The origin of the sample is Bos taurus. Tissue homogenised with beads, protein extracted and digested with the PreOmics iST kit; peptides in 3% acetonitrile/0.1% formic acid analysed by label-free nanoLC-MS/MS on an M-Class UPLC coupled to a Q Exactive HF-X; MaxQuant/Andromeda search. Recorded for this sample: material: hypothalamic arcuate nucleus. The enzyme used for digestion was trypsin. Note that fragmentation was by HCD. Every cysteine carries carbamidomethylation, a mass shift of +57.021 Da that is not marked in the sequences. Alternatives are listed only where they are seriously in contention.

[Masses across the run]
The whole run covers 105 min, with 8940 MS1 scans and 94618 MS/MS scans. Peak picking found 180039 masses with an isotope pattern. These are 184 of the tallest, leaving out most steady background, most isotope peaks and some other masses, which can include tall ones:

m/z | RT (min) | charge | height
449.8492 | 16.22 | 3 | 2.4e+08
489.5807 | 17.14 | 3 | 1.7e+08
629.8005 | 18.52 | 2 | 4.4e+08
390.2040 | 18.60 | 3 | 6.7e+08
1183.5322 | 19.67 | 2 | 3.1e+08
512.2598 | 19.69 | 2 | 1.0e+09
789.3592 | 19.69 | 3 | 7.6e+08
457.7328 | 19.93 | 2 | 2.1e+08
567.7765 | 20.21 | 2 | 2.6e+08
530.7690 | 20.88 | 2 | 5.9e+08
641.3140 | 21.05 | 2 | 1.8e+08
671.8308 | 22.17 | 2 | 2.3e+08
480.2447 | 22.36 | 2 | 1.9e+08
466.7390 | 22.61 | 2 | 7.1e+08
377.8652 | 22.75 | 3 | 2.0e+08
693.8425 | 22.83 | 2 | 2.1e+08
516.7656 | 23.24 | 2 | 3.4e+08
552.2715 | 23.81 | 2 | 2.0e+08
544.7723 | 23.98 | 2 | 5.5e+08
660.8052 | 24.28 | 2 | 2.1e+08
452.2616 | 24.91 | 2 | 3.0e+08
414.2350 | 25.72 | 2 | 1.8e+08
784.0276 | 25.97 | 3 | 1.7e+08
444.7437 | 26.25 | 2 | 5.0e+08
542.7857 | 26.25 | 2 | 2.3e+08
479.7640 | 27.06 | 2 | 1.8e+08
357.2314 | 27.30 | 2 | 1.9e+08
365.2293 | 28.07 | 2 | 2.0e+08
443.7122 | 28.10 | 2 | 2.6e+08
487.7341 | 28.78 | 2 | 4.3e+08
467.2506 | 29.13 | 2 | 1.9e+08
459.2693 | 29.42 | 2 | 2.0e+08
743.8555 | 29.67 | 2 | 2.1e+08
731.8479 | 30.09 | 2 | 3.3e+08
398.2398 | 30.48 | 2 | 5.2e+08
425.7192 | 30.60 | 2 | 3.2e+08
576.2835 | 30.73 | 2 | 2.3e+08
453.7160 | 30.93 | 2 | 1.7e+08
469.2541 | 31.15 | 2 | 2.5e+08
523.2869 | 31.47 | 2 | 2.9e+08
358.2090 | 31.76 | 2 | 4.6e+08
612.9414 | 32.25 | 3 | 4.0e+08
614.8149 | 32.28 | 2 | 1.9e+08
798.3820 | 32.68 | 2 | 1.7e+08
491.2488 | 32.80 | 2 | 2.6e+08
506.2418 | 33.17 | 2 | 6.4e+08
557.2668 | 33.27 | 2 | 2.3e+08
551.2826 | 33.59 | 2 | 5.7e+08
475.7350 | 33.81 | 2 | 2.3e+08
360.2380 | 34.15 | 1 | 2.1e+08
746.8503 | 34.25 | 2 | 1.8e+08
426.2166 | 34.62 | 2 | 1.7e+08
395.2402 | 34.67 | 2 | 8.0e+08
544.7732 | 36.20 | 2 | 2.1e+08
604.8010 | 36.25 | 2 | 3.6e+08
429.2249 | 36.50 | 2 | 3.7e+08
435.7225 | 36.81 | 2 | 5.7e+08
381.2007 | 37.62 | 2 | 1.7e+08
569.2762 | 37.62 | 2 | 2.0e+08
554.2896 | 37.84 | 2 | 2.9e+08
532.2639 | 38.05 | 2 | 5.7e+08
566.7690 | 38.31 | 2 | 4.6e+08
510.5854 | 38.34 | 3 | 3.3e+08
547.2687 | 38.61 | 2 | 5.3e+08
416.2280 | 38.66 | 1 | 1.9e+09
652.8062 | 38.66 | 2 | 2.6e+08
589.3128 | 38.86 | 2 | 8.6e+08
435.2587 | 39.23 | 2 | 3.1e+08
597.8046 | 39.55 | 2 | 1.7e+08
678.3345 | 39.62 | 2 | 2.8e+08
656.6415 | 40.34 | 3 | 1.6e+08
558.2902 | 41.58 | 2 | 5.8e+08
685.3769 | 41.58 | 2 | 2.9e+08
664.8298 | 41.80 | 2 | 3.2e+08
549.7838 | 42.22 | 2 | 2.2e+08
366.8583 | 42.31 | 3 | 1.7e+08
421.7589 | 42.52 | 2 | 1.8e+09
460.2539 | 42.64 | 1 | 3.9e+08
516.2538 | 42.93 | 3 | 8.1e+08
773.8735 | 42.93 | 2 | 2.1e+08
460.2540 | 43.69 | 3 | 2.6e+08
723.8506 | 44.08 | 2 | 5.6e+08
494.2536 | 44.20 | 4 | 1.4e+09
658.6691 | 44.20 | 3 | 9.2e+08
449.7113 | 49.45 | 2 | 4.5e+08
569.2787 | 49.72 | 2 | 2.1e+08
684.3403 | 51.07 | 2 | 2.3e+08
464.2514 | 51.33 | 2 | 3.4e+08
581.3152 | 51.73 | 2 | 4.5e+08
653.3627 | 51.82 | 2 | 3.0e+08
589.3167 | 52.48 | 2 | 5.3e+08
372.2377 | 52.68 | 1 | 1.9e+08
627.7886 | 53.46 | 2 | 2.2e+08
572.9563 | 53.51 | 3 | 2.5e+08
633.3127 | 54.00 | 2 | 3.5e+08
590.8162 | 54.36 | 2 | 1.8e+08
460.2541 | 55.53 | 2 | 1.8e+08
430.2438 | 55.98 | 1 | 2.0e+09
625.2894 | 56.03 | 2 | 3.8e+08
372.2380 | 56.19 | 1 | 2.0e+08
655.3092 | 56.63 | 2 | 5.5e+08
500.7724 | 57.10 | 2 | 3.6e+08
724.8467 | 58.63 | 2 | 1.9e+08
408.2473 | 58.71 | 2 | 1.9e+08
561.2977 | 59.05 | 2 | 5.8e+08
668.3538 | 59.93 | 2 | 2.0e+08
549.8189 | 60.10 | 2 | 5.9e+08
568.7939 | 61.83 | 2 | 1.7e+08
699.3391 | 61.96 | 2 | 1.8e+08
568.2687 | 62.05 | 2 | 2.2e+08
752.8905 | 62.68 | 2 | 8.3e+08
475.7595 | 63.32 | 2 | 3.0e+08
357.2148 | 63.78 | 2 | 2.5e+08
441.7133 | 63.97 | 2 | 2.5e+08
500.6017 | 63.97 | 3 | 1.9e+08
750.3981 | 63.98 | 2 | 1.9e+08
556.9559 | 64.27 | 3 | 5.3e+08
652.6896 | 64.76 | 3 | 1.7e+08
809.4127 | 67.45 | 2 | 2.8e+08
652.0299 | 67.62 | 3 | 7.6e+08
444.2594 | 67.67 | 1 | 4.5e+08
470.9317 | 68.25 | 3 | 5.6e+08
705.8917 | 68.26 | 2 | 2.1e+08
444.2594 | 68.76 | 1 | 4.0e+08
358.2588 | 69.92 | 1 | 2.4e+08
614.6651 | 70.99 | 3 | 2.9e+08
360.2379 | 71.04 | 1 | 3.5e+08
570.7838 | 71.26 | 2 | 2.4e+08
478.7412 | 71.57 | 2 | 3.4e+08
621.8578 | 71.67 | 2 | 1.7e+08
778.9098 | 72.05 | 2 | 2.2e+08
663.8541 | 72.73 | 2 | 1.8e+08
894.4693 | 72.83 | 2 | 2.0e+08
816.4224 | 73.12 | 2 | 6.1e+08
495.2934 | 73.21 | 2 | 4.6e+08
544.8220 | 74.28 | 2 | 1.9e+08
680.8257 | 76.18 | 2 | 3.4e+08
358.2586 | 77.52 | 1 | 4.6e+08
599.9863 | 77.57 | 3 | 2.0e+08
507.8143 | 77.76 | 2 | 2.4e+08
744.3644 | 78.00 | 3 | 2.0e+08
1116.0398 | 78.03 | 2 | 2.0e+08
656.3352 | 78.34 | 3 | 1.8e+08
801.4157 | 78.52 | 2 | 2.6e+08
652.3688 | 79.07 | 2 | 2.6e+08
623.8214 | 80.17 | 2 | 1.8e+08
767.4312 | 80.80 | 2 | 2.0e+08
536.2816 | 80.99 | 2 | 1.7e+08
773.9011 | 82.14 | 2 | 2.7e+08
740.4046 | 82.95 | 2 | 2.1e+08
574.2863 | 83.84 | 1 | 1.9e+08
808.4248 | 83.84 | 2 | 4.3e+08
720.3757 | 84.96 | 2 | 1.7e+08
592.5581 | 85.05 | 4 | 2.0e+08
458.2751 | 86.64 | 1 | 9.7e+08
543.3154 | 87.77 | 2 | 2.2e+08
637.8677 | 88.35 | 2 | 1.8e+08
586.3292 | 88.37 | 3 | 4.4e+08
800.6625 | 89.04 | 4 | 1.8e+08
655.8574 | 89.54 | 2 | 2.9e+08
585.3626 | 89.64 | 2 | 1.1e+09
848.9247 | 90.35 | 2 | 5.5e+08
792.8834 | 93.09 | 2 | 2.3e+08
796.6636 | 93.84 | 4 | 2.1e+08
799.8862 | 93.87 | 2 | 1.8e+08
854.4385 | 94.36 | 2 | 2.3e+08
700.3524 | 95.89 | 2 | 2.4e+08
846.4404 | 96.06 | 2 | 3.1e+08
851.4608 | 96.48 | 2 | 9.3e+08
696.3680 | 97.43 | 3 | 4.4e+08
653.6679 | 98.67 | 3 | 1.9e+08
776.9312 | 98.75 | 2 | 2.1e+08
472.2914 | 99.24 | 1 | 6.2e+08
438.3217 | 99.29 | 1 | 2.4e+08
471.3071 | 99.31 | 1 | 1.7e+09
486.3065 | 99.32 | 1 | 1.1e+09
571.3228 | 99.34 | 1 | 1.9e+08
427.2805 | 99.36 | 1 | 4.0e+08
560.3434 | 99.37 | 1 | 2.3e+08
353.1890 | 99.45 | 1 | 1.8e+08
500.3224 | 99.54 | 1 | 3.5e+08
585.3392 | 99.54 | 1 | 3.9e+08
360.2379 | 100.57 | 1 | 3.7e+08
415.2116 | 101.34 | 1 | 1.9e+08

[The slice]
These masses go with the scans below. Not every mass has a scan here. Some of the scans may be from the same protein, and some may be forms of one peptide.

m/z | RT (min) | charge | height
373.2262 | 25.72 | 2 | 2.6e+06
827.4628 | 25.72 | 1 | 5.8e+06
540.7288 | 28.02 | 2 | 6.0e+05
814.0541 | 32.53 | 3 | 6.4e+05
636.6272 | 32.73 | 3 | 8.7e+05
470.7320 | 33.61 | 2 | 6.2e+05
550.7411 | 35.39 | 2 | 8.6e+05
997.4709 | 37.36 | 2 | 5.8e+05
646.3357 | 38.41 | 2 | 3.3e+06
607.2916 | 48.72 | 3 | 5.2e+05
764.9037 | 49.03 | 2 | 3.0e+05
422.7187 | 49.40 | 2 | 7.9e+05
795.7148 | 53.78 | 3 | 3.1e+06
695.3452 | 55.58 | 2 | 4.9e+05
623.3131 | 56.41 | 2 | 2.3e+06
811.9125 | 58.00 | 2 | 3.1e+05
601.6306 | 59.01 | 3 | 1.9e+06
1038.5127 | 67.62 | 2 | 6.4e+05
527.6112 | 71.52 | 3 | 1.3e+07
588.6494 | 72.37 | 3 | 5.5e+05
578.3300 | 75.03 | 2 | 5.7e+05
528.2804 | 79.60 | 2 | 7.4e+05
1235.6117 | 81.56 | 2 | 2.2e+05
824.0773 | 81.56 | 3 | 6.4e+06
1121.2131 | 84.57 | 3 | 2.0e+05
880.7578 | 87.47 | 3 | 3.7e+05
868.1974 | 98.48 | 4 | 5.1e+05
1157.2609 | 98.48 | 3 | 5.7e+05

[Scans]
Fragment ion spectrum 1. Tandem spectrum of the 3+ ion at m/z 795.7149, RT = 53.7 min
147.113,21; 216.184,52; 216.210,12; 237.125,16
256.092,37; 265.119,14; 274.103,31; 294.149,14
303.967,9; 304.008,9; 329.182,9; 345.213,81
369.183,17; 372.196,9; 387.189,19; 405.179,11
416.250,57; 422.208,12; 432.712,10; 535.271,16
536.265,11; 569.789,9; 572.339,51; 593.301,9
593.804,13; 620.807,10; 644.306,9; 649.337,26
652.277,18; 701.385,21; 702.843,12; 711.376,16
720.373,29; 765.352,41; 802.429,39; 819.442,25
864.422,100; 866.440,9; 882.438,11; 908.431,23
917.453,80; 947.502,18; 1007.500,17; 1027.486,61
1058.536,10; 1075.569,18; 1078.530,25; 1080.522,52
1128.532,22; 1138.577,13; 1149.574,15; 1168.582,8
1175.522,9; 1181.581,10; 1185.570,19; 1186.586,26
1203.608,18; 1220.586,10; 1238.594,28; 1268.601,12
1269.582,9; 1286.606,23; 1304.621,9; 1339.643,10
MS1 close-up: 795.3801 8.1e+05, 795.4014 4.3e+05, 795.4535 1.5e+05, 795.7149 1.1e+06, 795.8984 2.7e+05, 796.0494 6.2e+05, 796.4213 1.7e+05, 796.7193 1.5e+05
Top candidate: unknown
Several fragments fit a peptide of similar m/z: DSAIQQQVANLQM[+15.9949]K (2+), giving y1 147.113, b3 274.103, y2 294.149, b4 387.189, y3 422.208, y5 649.337, y6 720.373, y7 819.442, y8 947.502, y10 1203.608

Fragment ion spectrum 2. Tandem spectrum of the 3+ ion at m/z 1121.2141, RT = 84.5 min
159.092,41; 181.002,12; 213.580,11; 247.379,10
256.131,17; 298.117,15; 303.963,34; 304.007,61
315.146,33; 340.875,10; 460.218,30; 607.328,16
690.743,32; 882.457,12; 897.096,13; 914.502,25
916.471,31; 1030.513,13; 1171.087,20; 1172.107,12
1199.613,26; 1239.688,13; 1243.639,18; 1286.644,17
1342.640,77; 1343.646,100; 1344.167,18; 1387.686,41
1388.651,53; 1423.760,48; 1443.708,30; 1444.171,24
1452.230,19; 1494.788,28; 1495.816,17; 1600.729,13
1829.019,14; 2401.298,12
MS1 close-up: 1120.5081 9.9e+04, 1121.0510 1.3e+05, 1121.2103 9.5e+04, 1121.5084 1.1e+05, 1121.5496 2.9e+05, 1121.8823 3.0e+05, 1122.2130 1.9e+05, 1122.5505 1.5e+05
Top candidate: SSVWQSDSSGPDTAEPHVAPSPILPSTEDVIR (high)
Source protein: GIT ArfGAP 2 (GIT2, E1BI41)
Fragment matches: {"W immonium": 159.092, "b3-H2O": 256.131, "b4": 460.218, "y17(2+)": 914.502, "y8": 916.471, "y22(2+)": 1171.087, "y23(2+)": 1199.613, "y11": 1239.688, "y25(2+)": 1286.644, "y26(2+)": 1344.167, "y27(2+)": 1387.686, "y13": 1423.760, "y14": 1494.788}

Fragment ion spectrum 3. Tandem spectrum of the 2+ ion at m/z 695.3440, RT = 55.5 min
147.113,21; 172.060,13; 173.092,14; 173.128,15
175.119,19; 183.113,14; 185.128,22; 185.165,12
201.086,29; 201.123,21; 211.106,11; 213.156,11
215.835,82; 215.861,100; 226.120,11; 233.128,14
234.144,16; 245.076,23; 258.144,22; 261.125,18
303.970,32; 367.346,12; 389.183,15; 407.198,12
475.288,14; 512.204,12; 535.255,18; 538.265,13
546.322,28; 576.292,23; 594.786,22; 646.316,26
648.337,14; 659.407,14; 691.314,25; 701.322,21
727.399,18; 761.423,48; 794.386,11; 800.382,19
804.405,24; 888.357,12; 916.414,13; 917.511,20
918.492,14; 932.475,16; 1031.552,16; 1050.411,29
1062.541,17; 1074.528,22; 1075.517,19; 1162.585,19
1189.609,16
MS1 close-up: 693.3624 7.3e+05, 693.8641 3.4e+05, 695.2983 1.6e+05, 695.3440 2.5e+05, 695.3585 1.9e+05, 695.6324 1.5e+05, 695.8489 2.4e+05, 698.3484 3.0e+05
Top candidate: GVTAEQLDALGCR (high)
Source protein: Queuine tRNA-ribosyltransferase catalytic subunit 1 (QTRT1, F1MCU6)
Fragment matches: {"y1": 175.119, "b3": 258.144, "y5": 576.292, "y6": 691.314, "y7": 804.405, "y8": 932.475}

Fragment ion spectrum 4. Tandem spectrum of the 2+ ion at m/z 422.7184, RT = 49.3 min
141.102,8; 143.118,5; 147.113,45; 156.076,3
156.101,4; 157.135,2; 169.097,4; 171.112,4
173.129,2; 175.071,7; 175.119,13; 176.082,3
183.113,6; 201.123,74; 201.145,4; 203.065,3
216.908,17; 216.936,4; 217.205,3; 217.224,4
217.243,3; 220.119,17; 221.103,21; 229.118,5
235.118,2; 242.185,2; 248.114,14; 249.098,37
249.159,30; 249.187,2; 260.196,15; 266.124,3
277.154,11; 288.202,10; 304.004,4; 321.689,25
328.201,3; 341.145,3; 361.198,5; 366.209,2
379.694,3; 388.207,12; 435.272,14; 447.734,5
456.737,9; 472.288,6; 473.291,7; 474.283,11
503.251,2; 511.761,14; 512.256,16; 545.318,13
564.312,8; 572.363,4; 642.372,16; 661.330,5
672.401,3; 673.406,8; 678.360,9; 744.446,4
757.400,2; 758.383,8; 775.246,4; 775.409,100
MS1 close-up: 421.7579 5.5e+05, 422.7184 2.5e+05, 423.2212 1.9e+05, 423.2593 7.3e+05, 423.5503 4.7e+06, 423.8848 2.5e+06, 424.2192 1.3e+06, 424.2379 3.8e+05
Top candidate: DSPALWR (high)
Source protein: Bis(5'-adenosyl)-triphosphatase (FHIT, Q1KZG4)
Fragment matches: {"a2": 175.071, "y1": 175.119, "b2": 203.065, "y5(2+)": 321.689, "y2": 361.198, "y3": 474.283, "y4": 545.318, "y5": 642.372}

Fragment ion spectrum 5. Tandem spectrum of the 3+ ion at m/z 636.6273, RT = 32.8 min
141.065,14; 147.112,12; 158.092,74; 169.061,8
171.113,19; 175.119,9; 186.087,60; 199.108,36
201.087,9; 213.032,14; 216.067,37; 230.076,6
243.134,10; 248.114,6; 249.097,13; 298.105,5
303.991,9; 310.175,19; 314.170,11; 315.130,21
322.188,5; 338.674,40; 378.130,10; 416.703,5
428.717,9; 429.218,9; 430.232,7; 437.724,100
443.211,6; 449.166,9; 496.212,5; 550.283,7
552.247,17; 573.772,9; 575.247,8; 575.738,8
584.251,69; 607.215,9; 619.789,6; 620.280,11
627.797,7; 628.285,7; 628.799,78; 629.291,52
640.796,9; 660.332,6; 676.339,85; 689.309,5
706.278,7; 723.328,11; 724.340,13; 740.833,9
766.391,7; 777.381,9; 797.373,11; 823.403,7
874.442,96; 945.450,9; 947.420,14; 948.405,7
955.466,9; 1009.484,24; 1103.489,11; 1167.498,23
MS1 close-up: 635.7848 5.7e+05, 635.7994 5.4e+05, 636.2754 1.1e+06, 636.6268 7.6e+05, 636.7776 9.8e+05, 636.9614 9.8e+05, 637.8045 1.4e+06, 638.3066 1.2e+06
Top candidate: NAELEAIPNSGM[+15.9949]DHTHR (high)
Source protein: Choline transporter-like protein (SLC44A1, A0AAA9T4C9)
Fragment matches: {"a2": 158.092, "b2-NH3": 169.061, "y1": 175.119, "b2": 186.087, "b3-NH3": 298.105, "int. AEL": 314.170, "b3": 315.130, "int. AELE": 443.211, "y4": 550.283, "y10-H2O(2+)": 575.247, "y10-NH3(2+)": 575.738, "y10(2+)": 584.251, "y11(2+)": 640.796, "y13(2+)": 740.833, "y14(2+)": 797.373, "y10": 1167.498}

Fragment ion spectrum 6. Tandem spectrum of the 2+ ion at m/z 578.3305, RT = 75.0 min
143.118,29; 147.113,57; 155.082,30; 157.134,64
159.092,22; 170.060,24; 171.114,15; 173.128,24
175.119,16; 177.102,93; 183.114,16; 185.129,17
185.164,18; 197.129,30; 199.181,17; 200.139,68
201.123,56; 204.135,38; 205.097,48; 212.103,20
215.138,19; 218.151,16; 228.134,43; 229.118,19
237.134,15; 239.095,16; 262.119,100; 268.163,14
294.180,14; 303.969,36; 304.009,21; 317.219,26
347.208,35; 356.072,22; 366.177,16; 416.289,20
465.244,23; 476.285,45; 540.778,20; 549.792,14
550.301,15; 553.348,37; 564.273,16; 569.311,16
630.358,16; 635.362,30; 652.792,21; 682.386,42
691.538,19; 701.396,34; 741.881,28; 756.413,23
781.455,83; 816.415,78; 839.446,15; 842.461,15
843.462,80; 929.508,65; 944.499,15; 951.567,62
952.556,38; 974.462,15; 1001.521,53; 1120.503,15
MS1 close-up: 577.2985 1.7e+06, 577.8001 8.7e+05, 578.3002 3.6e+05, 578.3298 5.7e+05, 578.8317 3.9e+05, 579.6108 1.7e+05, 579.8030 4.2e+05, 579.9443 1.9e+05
Top candidate: GFGLVEHVLGK (very high)
Source protein: Vitamin K epoxide reductase complex subunit 1 (VKORC1, Q6B4J2)
Fragment matches: {"y1": 147.113, "a2": 177.102, "y2": 204.135, "b2": 205.097, "b3": 262.119, "y3": 317.219, "int. VEH": 366.177, "y4": 416.289, "int. VEHV": 465.244, "y9(2+)": 476.285, "y5": 553.348, "y6": 682.386, "y7": 781.455, "b8": 839.446, "y9": 951.567}

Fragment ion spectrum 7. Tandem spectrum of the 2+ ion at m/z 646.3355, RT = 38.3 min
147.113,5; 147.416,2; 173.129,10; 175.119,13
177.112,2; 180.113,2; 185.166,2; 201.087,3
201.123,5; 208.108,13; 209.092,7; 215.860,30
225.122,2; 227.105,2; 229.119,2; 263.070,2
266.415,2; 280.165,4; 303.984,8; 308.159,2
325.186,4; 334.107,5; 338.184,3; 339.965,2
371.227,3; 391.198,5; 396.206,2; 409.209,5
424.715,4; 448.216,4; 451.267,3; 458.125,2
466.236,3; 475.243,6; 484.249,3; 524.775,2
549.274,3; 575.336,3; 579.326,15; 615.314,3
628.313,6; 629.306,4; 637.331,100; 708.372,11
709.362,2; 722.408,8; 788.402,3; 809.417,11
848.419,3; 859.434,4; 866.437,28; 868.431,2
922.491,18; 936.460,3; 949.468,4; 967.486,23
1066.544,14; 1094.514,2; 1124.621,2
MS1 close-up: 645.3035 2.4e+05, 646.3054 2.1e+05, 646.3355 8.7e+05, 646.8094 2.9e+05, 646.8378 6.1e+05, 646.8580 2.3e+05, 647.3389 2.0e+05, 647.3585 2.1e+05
Top candidate: QPVTGTEGALYR (very high)
Source protein: LIM and cysteine-rich domains protein 1 (LMCD1, Q17QE2)
Fragment matches: {"int. VT-CO": 173.129, "y1": 175.119, "int. VT": 201.123, "b2-H2O": 208.108, "b2-NH3": 209.092, "b3-NH3": 308.159, "b3": 325.186, "y2": 338.184, "y7-H2O(2+)": 396.206, "b4-NH3": 409.209, "y8-H2O(2+)": 424.715, "y3": 451.267, "b5-NH3": 466.236, "y9-H2O(2+)": 475.243, "y9(2+)": 484.249, "y10-H2O(2+)": 524.775, "y5": 579.326, "precursor-H2O(2+)": 637.331, "y6": 708.372, "y7": 809.417, "y8-H2O": 848.419, "y8": 866.437, "y9-H2O": 949.468, "y9": 967.486, "y10": 1066.544}

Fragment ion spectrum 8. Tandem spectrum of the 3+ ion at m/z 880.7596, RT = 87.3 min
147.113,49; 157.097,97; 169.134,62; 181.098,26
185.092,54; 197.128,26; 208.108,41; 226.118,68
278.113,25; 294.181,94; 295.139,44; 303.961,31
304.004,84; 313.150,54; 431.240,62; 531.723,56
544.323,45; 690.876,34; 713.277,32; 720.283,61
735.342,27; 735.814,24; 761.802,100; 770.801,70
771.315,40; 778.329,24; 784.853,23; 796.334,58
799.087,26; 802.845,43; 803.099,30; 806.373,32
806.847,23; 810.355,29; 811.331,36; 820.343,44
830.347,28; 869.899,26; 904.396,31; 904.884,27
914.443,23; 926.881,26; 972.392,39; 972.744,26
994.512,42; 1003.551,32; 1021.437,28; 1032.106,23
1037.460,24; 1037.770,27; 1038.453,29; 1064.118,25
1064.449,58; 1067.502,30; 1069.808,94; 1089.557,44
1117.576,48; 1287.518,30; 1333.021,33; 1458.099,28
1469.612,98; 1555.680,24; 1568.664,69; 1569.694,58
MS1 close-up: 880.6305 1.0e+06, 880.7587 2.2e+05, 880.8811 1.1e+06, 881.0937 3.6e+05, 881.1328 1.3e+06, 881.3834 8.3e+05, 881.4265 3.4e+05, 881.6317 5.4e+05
Top candidate: QDLFAVDTQM[+15.9949]GTVTPLTAGGSGGSWK (low)
Source protein: Acylamino-acid-releasing enzyme (APEH, P80227), if the peptide is right
Fragment matches: {"y1": 147.113, "y8": 735.342, "y9": 806.373, "y12": 1117.576}

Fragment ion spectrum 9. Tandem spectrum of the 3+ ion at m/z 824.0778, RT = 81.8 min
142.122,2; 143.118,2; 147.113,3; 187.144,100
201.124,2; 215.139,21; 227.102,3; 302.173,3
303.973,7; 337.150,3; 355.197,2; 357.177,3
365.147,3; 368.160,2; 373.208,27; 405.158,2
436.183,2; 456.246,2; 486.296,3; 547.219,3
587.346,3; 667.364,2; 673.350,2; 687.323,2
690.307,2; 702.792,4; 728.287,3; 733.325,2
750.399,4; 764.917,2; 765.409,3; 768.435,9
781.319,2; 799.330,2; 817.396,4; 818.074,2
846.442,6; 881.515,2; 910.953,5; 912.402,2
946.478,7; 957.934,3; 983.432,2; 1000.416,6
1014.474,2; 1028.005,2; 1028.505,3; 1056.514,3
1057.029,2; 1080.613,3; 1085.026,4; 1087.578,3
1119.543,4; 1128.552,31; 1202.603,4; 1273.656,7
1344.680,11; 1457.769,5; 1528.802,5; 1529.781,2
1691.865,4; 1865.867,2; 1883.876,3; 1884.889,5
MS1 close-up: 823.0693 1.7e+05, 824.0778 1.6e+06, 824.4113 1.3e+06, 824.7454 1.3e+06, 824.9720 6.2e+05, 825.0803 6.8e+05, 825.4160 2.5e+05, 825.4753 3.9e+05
Top candidate: TISGGYAEYALAADHTVYTLPEK (very high)
Source protein: Zeta-crystallin (CRYZ, O97764)
Fragment matches: {"y1": 147.113, "a2": 187.144, "int. IS": 201.124, "b2": 215.139, "int. PE": 227.102, "b3": 302.173, "y3-H2O": 355.197, "int. SGGY": 365.147, "y3": 373.208, "y4": 486.296, "y5": 587.346, "y6": 750.399, "y14(2+)": 764.917, "precursor-H2O(3+)": 818.074, "y15(2+)": 846.442, "y16(2+)": 910.953, "y17(2+)": 946.478, "y18(2+)": 1028.005, "y18(2+)+i": 1028.505, "y19(2+)": 1056.514, "y20(2+)": 1085.026, "y9": 1087.578, "y21-H2O(2+)": 1119.543, "y21(2+)": 1128.552, "y10": 1202.603, "y11": 1273.656, "y12": 1344.680, "y13": 1457.769, "y14": 1528.802, "y15": 1691.865, "b18-H2O": 1865.867, "b18": 1883.876, "b18+i": 1884.889}
Probable co-eluting peptide: DIQVIVNVPPTVQAR (2+), giving b3 357.177, b4 456.246, y7 768.435, b8 881.515, y10 1080.613

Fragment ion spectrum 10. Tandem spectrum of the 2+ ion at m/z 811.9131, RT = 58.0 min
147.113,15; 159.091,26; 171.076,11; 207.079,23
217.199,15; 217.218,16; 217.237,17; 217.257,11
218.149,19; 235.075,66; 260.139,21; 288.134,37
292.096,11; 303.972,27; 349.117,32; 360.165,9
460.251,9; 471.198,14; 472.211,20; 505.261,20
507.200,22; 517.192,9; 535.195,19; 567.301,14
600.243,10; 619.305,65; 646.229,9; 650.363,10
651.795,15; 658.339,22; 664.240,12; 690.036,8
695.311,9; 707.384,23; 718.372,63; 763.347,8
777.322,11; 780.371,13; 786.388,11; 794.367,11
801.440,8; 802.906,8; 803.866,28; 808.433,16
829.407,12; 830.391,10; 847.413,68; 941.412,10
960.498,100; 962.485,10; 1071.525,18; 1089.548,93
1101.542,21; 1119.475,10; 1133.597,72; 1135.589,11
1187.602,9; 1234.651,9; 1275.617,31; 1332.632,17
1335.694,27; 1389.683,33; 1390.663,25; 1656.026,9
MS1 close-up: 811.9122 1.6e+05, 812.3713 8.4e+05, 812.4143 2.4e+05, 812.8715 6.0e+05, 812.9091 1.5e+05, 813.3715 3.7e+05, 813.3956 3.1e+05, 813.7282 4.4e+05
Top candidate: TWTTPEVTGPPPSPR (high)
Source protein: Rab9 effector protein with kelch motifs (RABEPK, Q5EA50)
Fragment matches: {"W immonium": 159.091, "a2": 260.139, "b2": 288.134, "y11(2+)": 567.301, "y6": 650.363, "y7": 707.384, "precursor-H2O(2+)": 802.906, "y8": 808.433, "y11": 1133.597, "y12": 1234.651, "y13": 1335.694}
Probable co-eluting peptide: M[+15.9949]SGGWELEVNGTEAK (2+), giving y1 147.113, y2 218.149, b2 235.075, b3 292.096, b4 349.117, y5 505.261, b5 535.195, y6 619.305, b6 664.240, y7 718.372, b7 777.322, y8 847.413, y9 960.498, y10 1089.548, b10 1119.475, y11 1275.617

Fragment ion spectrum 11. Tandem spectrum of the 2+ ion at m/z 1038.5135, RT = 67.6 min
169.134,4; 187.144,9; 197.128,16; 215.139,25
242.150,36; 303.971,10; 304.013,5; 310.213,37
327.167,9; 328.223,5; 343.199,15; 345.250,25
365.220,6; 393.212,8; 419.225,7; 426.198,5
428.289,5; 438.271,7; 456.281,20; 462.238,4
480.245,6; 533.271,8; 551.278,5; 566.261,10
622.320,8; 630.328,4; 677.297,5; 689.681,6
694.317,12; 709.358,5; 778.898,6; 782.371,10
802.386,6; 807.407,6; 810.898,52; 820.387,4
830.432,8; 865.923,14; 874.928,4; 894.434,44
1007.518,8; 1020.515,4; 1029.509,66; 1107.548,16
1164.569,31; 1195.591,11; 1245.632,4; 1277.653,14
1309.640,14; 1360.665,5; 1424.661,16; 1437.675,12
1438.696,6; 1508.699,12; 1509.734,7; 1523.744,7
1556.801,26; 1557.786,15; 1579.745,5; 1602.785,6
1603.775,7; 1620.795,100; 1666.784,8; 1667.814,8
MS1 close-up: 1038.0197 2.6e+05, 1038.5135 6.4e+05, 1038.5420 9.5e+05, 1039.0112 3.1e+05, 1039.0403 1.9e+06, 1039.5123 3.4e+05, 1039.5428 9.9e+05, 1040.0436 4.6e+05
Top candidate: QPALSAACLGPEVTTQYGGR (high)
Source protein: Acylamino-acid-releasing enzyme (APEH, P80227)
Fragment matches: {"int. ALSA": 343.199, "b4-NH3": 393.212, "b5-NH3": 480.245, "b6-NH3": 551.278, "b7-NH3": 622.320, "y12-H2O(2+)": 630.328, "y7": 782.371, "b9-H2O": 894.434, "precursor-H2O(2+)": 1029.509, "y10": 1107.548, "y11": 1164.569, "b12": 1195.591, "y12": 1277.653, "y13": 1437.675, "y14": 1508.699, "y15": 1579.745, "y16": 1666.784}
Probable co-eluting peptide: LTLQPVDNSTISLQM[+15.9949]GTNK (2+), giving b2 215.139, b3 328.223, y4 419.225, b4 456.281, y5 566.261, y6 694.317, y7 807.407, y9 1007.518, y12 1309.640, y13 1424.661, y14 1523.744, y15 1620.795

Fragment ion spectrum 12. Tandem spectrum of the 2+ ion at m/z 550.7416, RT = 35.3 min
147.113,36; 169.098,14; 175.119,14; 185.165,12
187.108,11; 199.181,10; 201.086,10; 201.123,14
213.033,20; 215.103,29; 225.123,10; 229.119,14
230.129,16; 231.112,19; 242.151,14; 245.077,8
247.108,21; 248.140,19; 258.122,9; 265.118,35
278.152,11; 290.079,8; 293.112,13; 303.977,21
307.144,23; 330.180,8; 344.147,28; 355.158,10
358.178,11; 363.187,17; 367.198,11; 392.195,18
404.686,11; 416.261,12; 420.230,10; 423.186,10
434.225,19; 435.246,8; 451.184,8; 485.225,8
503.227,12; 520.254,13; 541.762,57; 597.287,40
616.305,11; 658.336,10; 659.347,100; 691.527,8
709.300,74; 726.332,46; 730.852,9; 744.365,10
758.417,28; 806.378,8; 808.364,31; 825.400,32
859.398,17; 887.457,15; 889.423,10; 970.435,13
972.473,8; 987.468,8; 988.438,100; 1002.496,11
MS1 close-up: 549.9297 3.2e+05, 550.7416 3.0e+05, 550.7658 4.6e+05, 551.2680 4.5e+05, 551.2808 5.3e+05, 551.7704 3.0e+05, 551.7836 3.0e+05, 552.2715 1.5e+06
Top candidate: EYVCELCK (high)
Source protein: LIM and cysteine-rich domains protein 1 (LMCD1, Q17QE2)
Fragment matches: {"y1": 147.113, "a2": 265.118, "b2": 293.112, "y2": 307.144, "y5(2+)": 355.158, "y6(2+)": 404.686, "y3": 420.230, "y5": 709.300, "y6": 808.364}
Probable co-eluting peptide: VDEVGGEALGR (2+), giving y1 175.119, b2 215.103, b3 344.147, y4 416.261, y7 659.347, y8 758.417, y9 887.457

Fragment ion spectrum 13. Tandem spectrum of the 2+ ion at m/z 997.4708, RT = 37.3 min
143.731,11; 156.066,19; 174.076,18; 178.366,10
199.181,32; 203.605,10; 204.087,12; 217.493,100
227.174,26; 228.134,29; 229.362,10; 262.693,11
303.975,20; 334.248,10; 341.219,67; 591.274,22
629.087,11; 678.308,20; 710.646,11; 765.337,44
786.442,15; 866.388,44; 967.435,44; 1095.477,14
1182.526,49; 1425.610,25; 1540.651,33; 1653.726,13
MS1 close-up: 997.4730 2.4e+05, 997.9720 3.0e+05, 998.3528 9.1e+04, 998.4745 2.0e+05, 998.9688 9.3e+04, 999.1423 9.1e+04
Top candidate: IINLDNESQTTSSSNNEK (very high)
Source protein: WD repeat-containing protein 48 (WDR48, Q32PG3)
Fragment matches: {"a2": 199.181, "b2": 227.174, "int. IN": 228.134, "b3": 341.219, "y5": 591.274, "y6": 678.308, "y7": 765.337, "y8": 866.388, "y9": 967.435, "y11": 1182.526, "y13": 1425.610, "y14": 1540.651, "y15": 1653.726}

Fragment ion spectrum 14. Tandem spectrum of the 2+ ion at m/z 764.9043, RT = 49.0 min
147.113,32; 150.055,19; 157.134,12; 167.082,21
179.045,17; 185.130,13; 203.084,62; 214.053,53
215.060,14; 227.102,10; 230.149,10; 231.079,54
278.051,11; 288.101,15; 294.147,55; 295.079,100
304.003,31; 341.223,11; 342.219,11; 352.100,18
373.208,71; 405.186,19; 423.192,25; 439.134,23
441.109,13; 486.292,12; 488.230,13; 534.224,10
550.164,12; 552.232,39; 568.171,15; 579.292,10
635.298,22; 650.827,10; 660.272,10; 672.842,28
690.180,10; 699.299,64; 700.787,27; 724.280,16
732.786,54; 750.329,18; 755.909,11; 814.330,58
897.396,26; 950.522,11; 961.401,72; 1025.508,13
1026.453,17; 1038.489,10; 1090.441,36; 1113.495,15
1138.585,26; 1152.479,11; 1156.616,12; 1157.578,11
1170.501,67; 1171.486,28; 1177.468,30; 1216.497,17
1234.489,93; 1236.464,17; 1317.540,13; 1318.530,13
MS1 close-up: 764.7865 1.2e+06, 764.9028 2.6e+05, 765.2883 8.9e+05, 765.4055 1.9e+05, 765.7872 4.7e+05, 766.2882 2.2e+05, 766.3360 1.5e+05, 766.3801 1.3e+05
Relative to scan 9, this peptide measures about 941.42 Da lighter. The peaks in common include scan 9's y1, y3 and y4.
Top candidate: ALAADHTVYTLPEK (low)
Source protein: Zeta-crystallin (CRYZ, O97764), if the peptide is right
Fragment matches: {"y1": 147.113, "a2": 157.134, "b2": 185.130, "y3": 373.208, "y4": 486.292, "b6": 579.292, "y12(2+)": 672.842, "precursor-H2O(2+)": 755.909, "y8": 950.522, "b10-H2O": 1025.508, "b11-H2O": 1138.585, "b11": 1156.616}

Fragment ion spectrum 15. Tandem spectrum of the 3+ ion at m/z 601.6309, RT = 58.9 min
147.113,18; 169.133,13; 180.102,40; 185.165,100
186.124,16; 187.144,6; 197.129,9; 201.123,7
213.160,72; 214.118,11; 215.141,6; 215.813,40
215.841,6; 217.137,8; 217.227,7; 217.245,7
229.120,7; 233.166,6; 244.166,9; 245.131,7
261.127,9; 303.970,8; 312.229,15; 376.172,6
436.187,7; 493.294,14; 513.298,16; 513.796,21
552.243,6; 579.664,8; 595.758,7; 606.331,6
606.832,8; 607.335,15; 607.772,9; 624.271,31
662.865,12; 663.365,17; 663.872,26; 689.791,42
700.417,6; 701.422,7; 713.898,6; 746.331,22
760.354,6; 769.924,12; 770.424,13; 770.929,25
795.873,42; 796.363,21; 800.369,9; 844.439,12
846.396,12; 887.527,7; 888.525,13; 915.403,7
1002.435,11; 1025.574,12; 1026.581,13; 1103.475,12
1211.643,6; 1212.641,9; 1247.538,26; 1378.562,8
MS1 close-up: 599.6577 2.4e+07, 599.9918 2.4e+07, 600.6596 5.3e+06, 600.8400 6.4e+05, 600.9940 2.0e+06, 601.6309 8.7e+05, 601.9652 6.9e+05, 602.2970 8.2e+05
Top candidate: VIVLMGSTSDLNHCEK (very high)
Source protein: Phosphoribosylaminoimidazole carboxylase (PAICS, F1MN04)
Fragment matches: {"y1": 147.113, "a2": 185.165, "int. DL-CO": 201.123, "b2": 213.160, "int. LM-CO": 217.137, "int. DL": 229.120, "int. LM": 245.131, "b3": 312.229, "y3": 436.187, "y9(2+)": 552.243, "y10(2+)": 595.758, "y11(2+)": 624.271, "y12(2+)": 689.791, "b7": 700.417, "y13(2+)": 746.331, "y14(2+)": 795.873, "y6": 800.369, "y7": 915.403, "y8": 1002.435, "y9": 1103.475, "b12-H2O": 1212.641, "y11": 1247.538, "y12": 1378.562}

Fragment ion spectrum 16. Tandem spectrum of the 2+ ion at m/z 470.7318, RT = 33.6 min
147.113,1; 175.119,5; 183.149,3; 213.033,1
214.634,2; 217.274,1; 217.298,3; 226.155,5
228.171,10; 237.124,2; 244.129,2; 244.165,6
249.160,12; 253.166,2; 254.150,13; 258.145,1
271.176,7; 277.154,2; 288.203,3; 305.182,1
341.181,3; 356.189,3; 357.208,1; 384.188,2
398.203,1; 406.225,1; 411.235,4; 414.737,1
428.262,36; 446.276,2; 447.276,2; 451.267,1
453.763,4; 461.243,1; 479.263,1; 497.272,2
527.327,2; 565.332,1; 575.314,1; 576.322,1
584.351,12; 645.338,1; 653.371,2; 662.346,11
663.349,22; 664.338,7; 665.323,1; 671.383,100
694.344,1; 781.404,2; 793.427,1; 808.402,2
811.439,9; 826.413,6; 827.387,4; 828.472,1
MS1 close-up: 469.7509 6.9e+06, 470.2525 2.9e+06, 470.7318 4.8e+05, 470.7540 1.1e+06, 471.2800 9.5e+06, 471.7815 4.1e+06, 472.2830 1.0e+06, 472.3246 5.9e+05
Top candidate: IYCTDLR (very low)
Source protein: WD repeat-containing protein 48 (WDR48, Q32PG3), if the peptide is right
Fragment matches: {"y1": 175.119, "y4-NH3(2+)": 244.129, "a2": 249.160, "y2-NH3": 271.176, "b2": 277.154, "y2": 288.203, "y6": 827.387}

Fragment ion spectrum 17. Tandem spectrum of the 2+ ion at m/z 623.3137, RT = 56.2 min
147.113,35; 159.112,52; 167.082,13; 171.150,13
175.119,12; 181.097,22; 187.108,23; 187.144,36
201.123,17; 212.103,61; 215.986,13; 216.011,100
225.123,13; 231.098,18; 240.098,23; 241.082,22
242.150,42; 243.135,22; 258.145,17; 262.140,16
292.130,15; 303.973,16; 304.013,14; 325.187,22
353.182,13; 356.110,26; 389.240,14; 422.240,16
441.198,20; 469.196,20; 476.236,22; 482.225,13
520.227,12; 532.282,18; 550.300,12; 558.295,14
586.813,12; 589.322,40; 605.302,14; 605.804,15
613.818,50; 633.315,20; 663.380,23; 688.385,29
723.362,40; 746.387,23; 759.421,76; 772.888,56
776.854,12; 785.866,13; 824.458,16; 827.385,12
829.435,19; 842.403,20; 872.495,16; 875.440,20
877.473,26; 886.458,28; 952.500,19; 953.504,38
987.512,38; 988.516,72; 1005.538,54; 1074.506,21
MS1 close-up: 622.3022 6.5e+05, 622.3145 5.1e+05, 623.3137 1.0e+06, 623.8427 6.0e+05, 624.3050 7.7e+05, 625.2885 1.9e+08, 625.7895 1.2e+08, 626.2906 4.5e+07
Top candidate: EEDIAVLAEEK (very high)
Source protein: WD repeat-containing protein 48 (WDR48, Q32PG3)
Fragment matches: {"y1": 147.113, "a2": 231.098, "b2-H2O": 241.082, "y2-H2O": 258.145, "b3-H2O": 356.110, "b4-H2O": 469.196, "y4": 476.236, "y5": 589.322, "y6": 688.385, "y7": 759.421, "y8": 872.495}

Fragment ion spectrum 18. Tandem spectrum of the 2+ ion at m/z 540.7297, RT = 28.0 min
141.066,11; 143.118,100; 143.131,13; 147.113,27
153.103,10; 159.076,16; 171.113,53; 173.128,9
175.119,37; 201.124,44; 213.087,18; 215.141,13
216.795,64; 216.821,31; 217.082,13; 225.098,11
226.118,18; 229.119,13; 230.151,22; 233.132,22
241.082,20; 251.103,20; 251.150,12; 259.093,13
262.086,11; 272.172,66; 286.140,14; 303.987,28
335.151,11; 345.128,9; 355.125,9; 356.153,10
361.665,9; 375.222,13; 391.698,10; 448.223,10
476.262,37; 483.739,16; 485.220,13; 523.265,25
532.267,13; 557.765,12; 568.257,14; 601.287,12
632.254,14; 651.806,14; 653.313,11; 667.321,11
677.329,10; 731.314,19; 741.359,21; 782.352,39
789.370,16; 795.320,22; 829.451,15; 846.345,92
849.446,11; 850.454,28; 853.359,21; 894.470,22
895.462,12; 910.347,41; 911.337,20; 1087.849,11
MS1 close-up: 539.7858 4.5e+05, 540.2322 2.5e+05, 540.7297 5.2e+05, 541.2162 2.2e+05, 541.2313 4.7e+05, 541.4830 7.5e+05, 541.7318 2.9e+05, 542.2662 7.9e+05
Top candidate: AVDYM[+15.9949]YM[+15.9949]R (very high)
Source protein: Prostaglandin reductase-3 (PTGR3, Q24K16)
Fragment matches: {"a2": 143.118, "b2-H2O": 153.103, "b2": 171.113, "y1": 175.119, "b3": 286.140, "y3": 485.220, "y4-CH4SO": 568.257, "y4": 632.254, "y5-CH4SO": 731.314, "y5": 795.320, "y6-CH4SO": 846.345, "y6": 910.347}

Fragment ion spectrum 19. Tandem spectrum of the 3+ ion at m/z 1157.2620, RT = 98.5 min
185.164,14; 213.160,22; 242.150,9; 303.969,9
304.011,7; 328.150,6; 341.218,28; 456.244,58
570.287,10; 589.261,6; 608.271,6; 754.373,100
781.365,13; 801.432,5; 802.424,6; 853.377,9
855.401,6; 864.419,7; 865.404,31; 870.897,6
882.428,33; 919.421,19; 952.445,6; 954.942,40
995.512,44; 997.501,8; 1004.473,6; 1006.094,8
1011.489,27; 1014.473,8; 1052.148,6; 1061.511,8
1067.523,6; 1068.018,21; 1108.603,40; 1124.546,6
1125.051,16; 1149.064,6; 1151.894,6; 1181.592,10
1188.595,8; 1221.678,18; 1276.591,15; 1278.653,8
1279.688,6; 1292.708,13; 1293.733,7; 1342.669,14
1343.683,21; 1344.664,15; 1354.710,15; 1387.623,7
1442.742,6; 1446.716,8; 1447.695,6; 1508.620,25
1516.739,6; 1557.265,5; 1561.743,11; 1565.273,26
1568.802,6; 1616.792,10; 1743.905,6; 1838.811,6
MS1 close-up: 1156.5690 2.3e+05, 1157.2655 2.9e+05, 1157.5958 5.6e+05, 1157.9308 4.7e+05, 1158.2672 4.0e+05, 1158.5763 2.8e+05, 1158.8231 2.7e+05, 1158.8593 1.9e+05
Top candidate: VLQPPPEQEHAQYVGLDFEAILIQPSNPPDK (high)
Source protein: Acylamino-acid-releasing enzyme (APEH, P80227)
Fragment matches: {"a2": 185.164, "b2": 213.160, "int. LQ": 242.150, "b3": 341.218, "y4": 456.244, "y5": 570.287, "y7": 754.373, "y8-H2O": 864.419, "y8-NH3": 865.404, "y8": 882.428, "y9": 995.512, "y10": 1108.603, "b20(2+)": 1125.051, "b21(2+)": 1181.592, "y11": 1221.678, "y12": 1292.708, "y27(2+)": 1516.739, "y28(2+)": 1565.273, "y14": 1568.802, "b14": 1616.792}

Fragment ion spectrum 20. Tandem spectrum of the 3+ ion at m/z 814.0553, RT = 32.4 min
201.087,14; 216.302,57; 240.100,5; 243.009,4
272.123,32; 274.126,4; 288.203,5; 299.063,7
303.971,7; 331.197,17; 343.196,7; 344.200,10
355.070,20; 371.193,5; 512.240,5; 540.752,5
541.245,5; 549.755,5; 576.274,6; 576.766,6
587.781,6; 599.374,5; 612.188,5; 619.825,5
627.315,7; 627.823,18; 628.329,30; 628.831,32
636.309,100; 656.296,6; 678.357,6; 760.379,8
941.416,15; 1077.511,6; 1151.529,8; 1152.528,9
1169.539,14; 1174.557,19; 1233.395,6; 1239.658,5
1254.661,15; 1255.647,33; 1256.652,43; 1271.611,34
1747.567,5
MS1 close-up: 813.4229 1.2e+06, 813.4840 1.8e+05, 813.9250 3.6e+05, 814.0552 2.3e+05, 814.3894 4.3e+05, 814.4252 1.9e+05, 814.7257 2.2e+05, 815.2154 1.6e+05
Top candidate: QQEKPEGAETAPPTTN[+0.9840]GSIGDPSK (high)
Source protein: LIM and cysteine-rich domains protein 1 (LMCD1, Q17QE2)
Fragment matches: {"b2-NH3": 240.100, "y3": 331.197, "b10-H2O(2+)": 540.752, "b10-NH3(2+)": 541.245, "b10(2+)": 549.755, "b11-H2O(2+)": 576.274, "b11-NH3(2+)": 576.766, "y12(2+)": 587.781, "y13(2+)": 636.309, "y8": 760.379, "y11": 1077.511, "b11-H2O": 1151.529, "b11-H2O+i": 1152.528, "b11": 1169.539, "y12": 1174.557, "y13": 1271.611}

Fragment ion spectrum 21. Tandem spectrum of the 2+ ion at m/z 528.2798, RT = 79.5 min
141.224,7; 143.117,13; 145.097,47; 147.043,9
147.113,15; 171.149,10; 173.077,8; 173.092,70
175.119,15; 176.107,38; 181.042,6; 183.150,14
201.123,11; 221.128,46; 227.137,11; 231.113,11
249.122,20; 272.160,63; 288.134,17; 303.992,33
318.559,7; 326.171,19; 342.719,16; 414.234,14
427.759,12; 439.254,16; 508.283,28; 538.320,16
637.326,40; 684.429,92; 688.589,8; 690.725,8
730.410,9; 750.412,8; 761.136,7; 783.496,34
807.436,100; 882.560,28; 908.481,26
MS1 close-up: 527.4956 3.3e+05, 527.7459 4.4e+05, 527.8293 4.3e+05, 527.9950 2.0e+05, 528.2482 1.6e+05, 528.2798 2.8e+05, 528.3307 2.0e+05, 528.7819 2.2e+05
Top candidate: FTGLESVFR (very high)
Source protein: Prostaglandin reductase-3 (PTGR3, Q24K16)
Fragment matches: {"y1": 175.119, "a2": 221.128, "b2-H2O": 231.113, "b2": 249.122, "int. TGL": 272.160, "b3-H2O": 288.134, "y4": 508.283, "y5": 637.326, "y6": 750.412, "y7": 807.436, "y8": 908.481}

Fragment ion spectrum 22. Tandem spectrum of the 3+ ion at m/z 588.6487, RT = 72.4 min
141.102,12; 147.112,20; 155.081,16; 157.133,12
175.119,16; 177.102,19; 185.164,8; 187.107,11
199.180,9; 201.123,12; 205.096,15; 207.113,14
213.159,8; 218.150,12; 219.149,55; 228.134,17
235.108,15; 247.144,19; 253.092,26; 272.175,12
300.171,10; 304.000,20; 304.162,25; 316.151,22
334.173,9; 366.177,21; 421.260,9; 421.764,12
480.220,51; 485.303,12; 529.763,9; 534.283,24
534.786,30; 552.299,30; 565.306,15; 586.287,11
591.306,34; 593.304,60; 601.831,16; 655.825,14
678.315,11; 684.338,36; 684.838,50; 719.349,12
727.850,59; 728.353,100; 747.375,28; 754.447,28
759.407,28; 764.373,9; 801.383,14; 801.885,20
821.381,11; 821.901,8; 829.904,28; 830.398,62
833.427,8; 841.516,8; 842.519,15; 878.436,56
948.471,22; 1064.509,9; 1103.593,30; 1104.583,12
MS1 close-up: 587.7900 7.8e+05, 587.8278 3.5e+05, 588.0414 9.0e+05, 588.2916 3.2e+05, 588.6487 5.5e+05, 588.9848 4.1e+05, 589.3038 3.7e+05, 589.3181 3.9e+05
Top candidate: VFSLDVPDHPATPGLAK (very high)
Source protein: Extracellular leucine rich repeat and fibronectin type III domain containing 2 (ELFN2, F1MWA2)
Fragment matches: {"y1": 147.112, "y2-NH3": 201.123, "y2": 218.150, "a2": 219.149, "b2": 247.144, "b3": 334.173, "y5": 485.303, "y11(2+)": 552.299, "y12(2+)": 601.831, "y8": 754.447, "y15(2+)": 759.407, "y11": 1103.593}
Probable co-eluting peptide: DHINLPGFSGENPLRGPNEER (4+), giving y1 175.119, b2 253.092, y2 304.162, b3 366.177, b4 480.220, b5 593.304, b7 747.375

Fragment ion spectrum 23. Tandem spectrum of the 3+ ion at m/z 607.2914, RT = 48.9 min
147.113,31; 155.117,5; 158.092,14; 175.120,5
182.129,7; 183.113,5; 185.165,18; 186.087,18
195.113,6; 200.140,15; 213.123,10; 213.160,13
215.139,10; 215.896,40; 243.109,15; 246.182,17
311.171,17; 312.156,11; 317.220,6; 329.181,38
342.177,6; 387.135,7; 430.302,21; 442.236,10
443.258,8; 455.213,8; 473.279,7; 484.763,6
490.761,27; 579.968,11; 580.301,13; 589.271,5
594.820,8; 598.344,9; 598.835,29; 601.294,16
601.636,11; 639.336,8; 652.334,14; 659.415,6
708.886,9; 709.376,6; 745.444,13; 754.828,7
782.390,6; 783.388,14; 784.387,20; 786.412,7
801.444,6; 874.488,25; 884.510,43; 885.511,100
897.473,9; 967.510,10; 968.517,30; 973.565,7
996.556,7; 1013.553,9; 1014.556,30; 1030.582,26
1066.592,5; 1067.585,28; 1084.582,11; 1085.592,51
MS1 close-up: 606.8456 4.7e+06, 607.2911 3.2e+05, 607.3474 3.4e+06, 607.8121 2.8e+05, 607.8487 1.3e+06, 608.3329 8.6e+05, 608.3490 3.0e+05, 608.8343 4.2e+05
Top candidate: unidentified

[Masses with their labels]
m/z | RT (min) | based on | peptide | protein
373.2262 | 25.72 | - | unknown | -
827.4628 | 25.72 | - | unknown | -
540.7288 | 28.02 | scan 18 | AVDYM[+15.9949]YM[+15.9949]R | PTGR3
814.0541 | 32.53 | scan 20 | QQEKPEGAETAPPTTN[+0.9840]GSIGDPSK | LMCD1
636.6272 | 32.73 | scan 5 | NAELEAIPNSGM[+15.9949]DHTHR | SLC44A1
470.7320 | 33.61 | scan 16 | IYCTDLR (only a guess) | WDR48, if the peptide is right
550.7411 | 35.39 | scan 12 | EYVCELCK | LMCD1
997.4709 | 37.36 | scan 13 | IINLDNESQTTSSSNNEK | WDR48
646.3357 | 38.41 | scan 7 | QPVTGTEGALYR | LMCD1
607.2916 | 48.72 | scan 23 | unknown | -
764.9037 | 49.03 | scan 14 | ALAADHTVYTLPEK (uncertain) | CRYZ, if the peptide is right
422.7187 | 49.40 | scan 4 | DSPALWR | FHIT
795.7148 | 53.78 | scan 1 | unknown | -
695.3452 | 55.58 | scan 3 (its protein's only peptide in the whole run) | GVTAEQLDALGCR | QTRT1 (rests on one peptide)
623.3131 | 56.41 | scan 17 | EEDIAVLAEEK | WDR48
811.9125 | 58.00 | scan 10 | TWTTPEVTGPPPSPR | RABEPK
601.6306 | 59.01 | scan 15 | VIVLMGSTSDLNHCEK | PAICS
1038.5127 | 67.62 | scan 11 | QPALSAACLGPEVTTQYGGR | APEH
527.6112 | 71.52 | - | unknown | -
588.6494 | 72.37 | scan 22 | VFSLDVPDHPATPGLAK | ELFN2
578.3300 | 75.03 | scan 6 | GFGLVEHVLGK | VKORC1
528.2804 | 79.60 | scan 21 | FTGLESVFR | PTGR3
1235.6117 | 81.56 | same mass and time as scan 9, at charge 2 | TISGGYAEYALAADHTVYTLPEK | CRYZ
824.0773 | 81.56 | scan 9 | TISGGYAEYALAADHTVYTLPEK | CRYZ
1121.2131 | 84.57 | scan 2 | SSVWQSDSSGPDTAEPHVAPSPILPSTEDVIR | GIT2
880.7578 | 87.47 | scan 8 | QDLFAVDTQM[+15.9949]GTVTPLTAGGSGGSWK (uncertain) | APEH, if the peptide is right
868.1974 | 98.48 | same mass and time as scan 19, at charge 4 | VLQPPPEQEHAQYVGLDFEAILIQPSNPPDK | APEH
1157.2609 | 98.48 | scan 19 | VLQPPPEQEHAQYVGLDFEAILIQPSNPPDK | APEH

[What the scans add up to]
- Scans 7, 12 and 20: 3 peptides of LIM and cysteine-rich domains protein 1 (LMCD1, Q17QE2). These scans cover residues 142-153 and 214-245 of its 363 residues.
- Scans 11 and 19: 2 peptides of Acylamino-acid-releasing enzyme (APEH, P80227). These scans cover residues 23-42 and 465-495 of its 730 residues. Scan 8 may belong here too.
- Scans 13 and 17: 2 peptides of WD repeat-containing protein 48 (WDR48, Q32PG3). These scans cover residues 604-621 and 628-638 of its 677 residues. Scan 16 may belong here too.
- Scans 18 and 21: 2 peptides of Prostaglandin reductase-3 (PTGR3, Q24K16). These scans cover residues 343-359 of its 377 residues.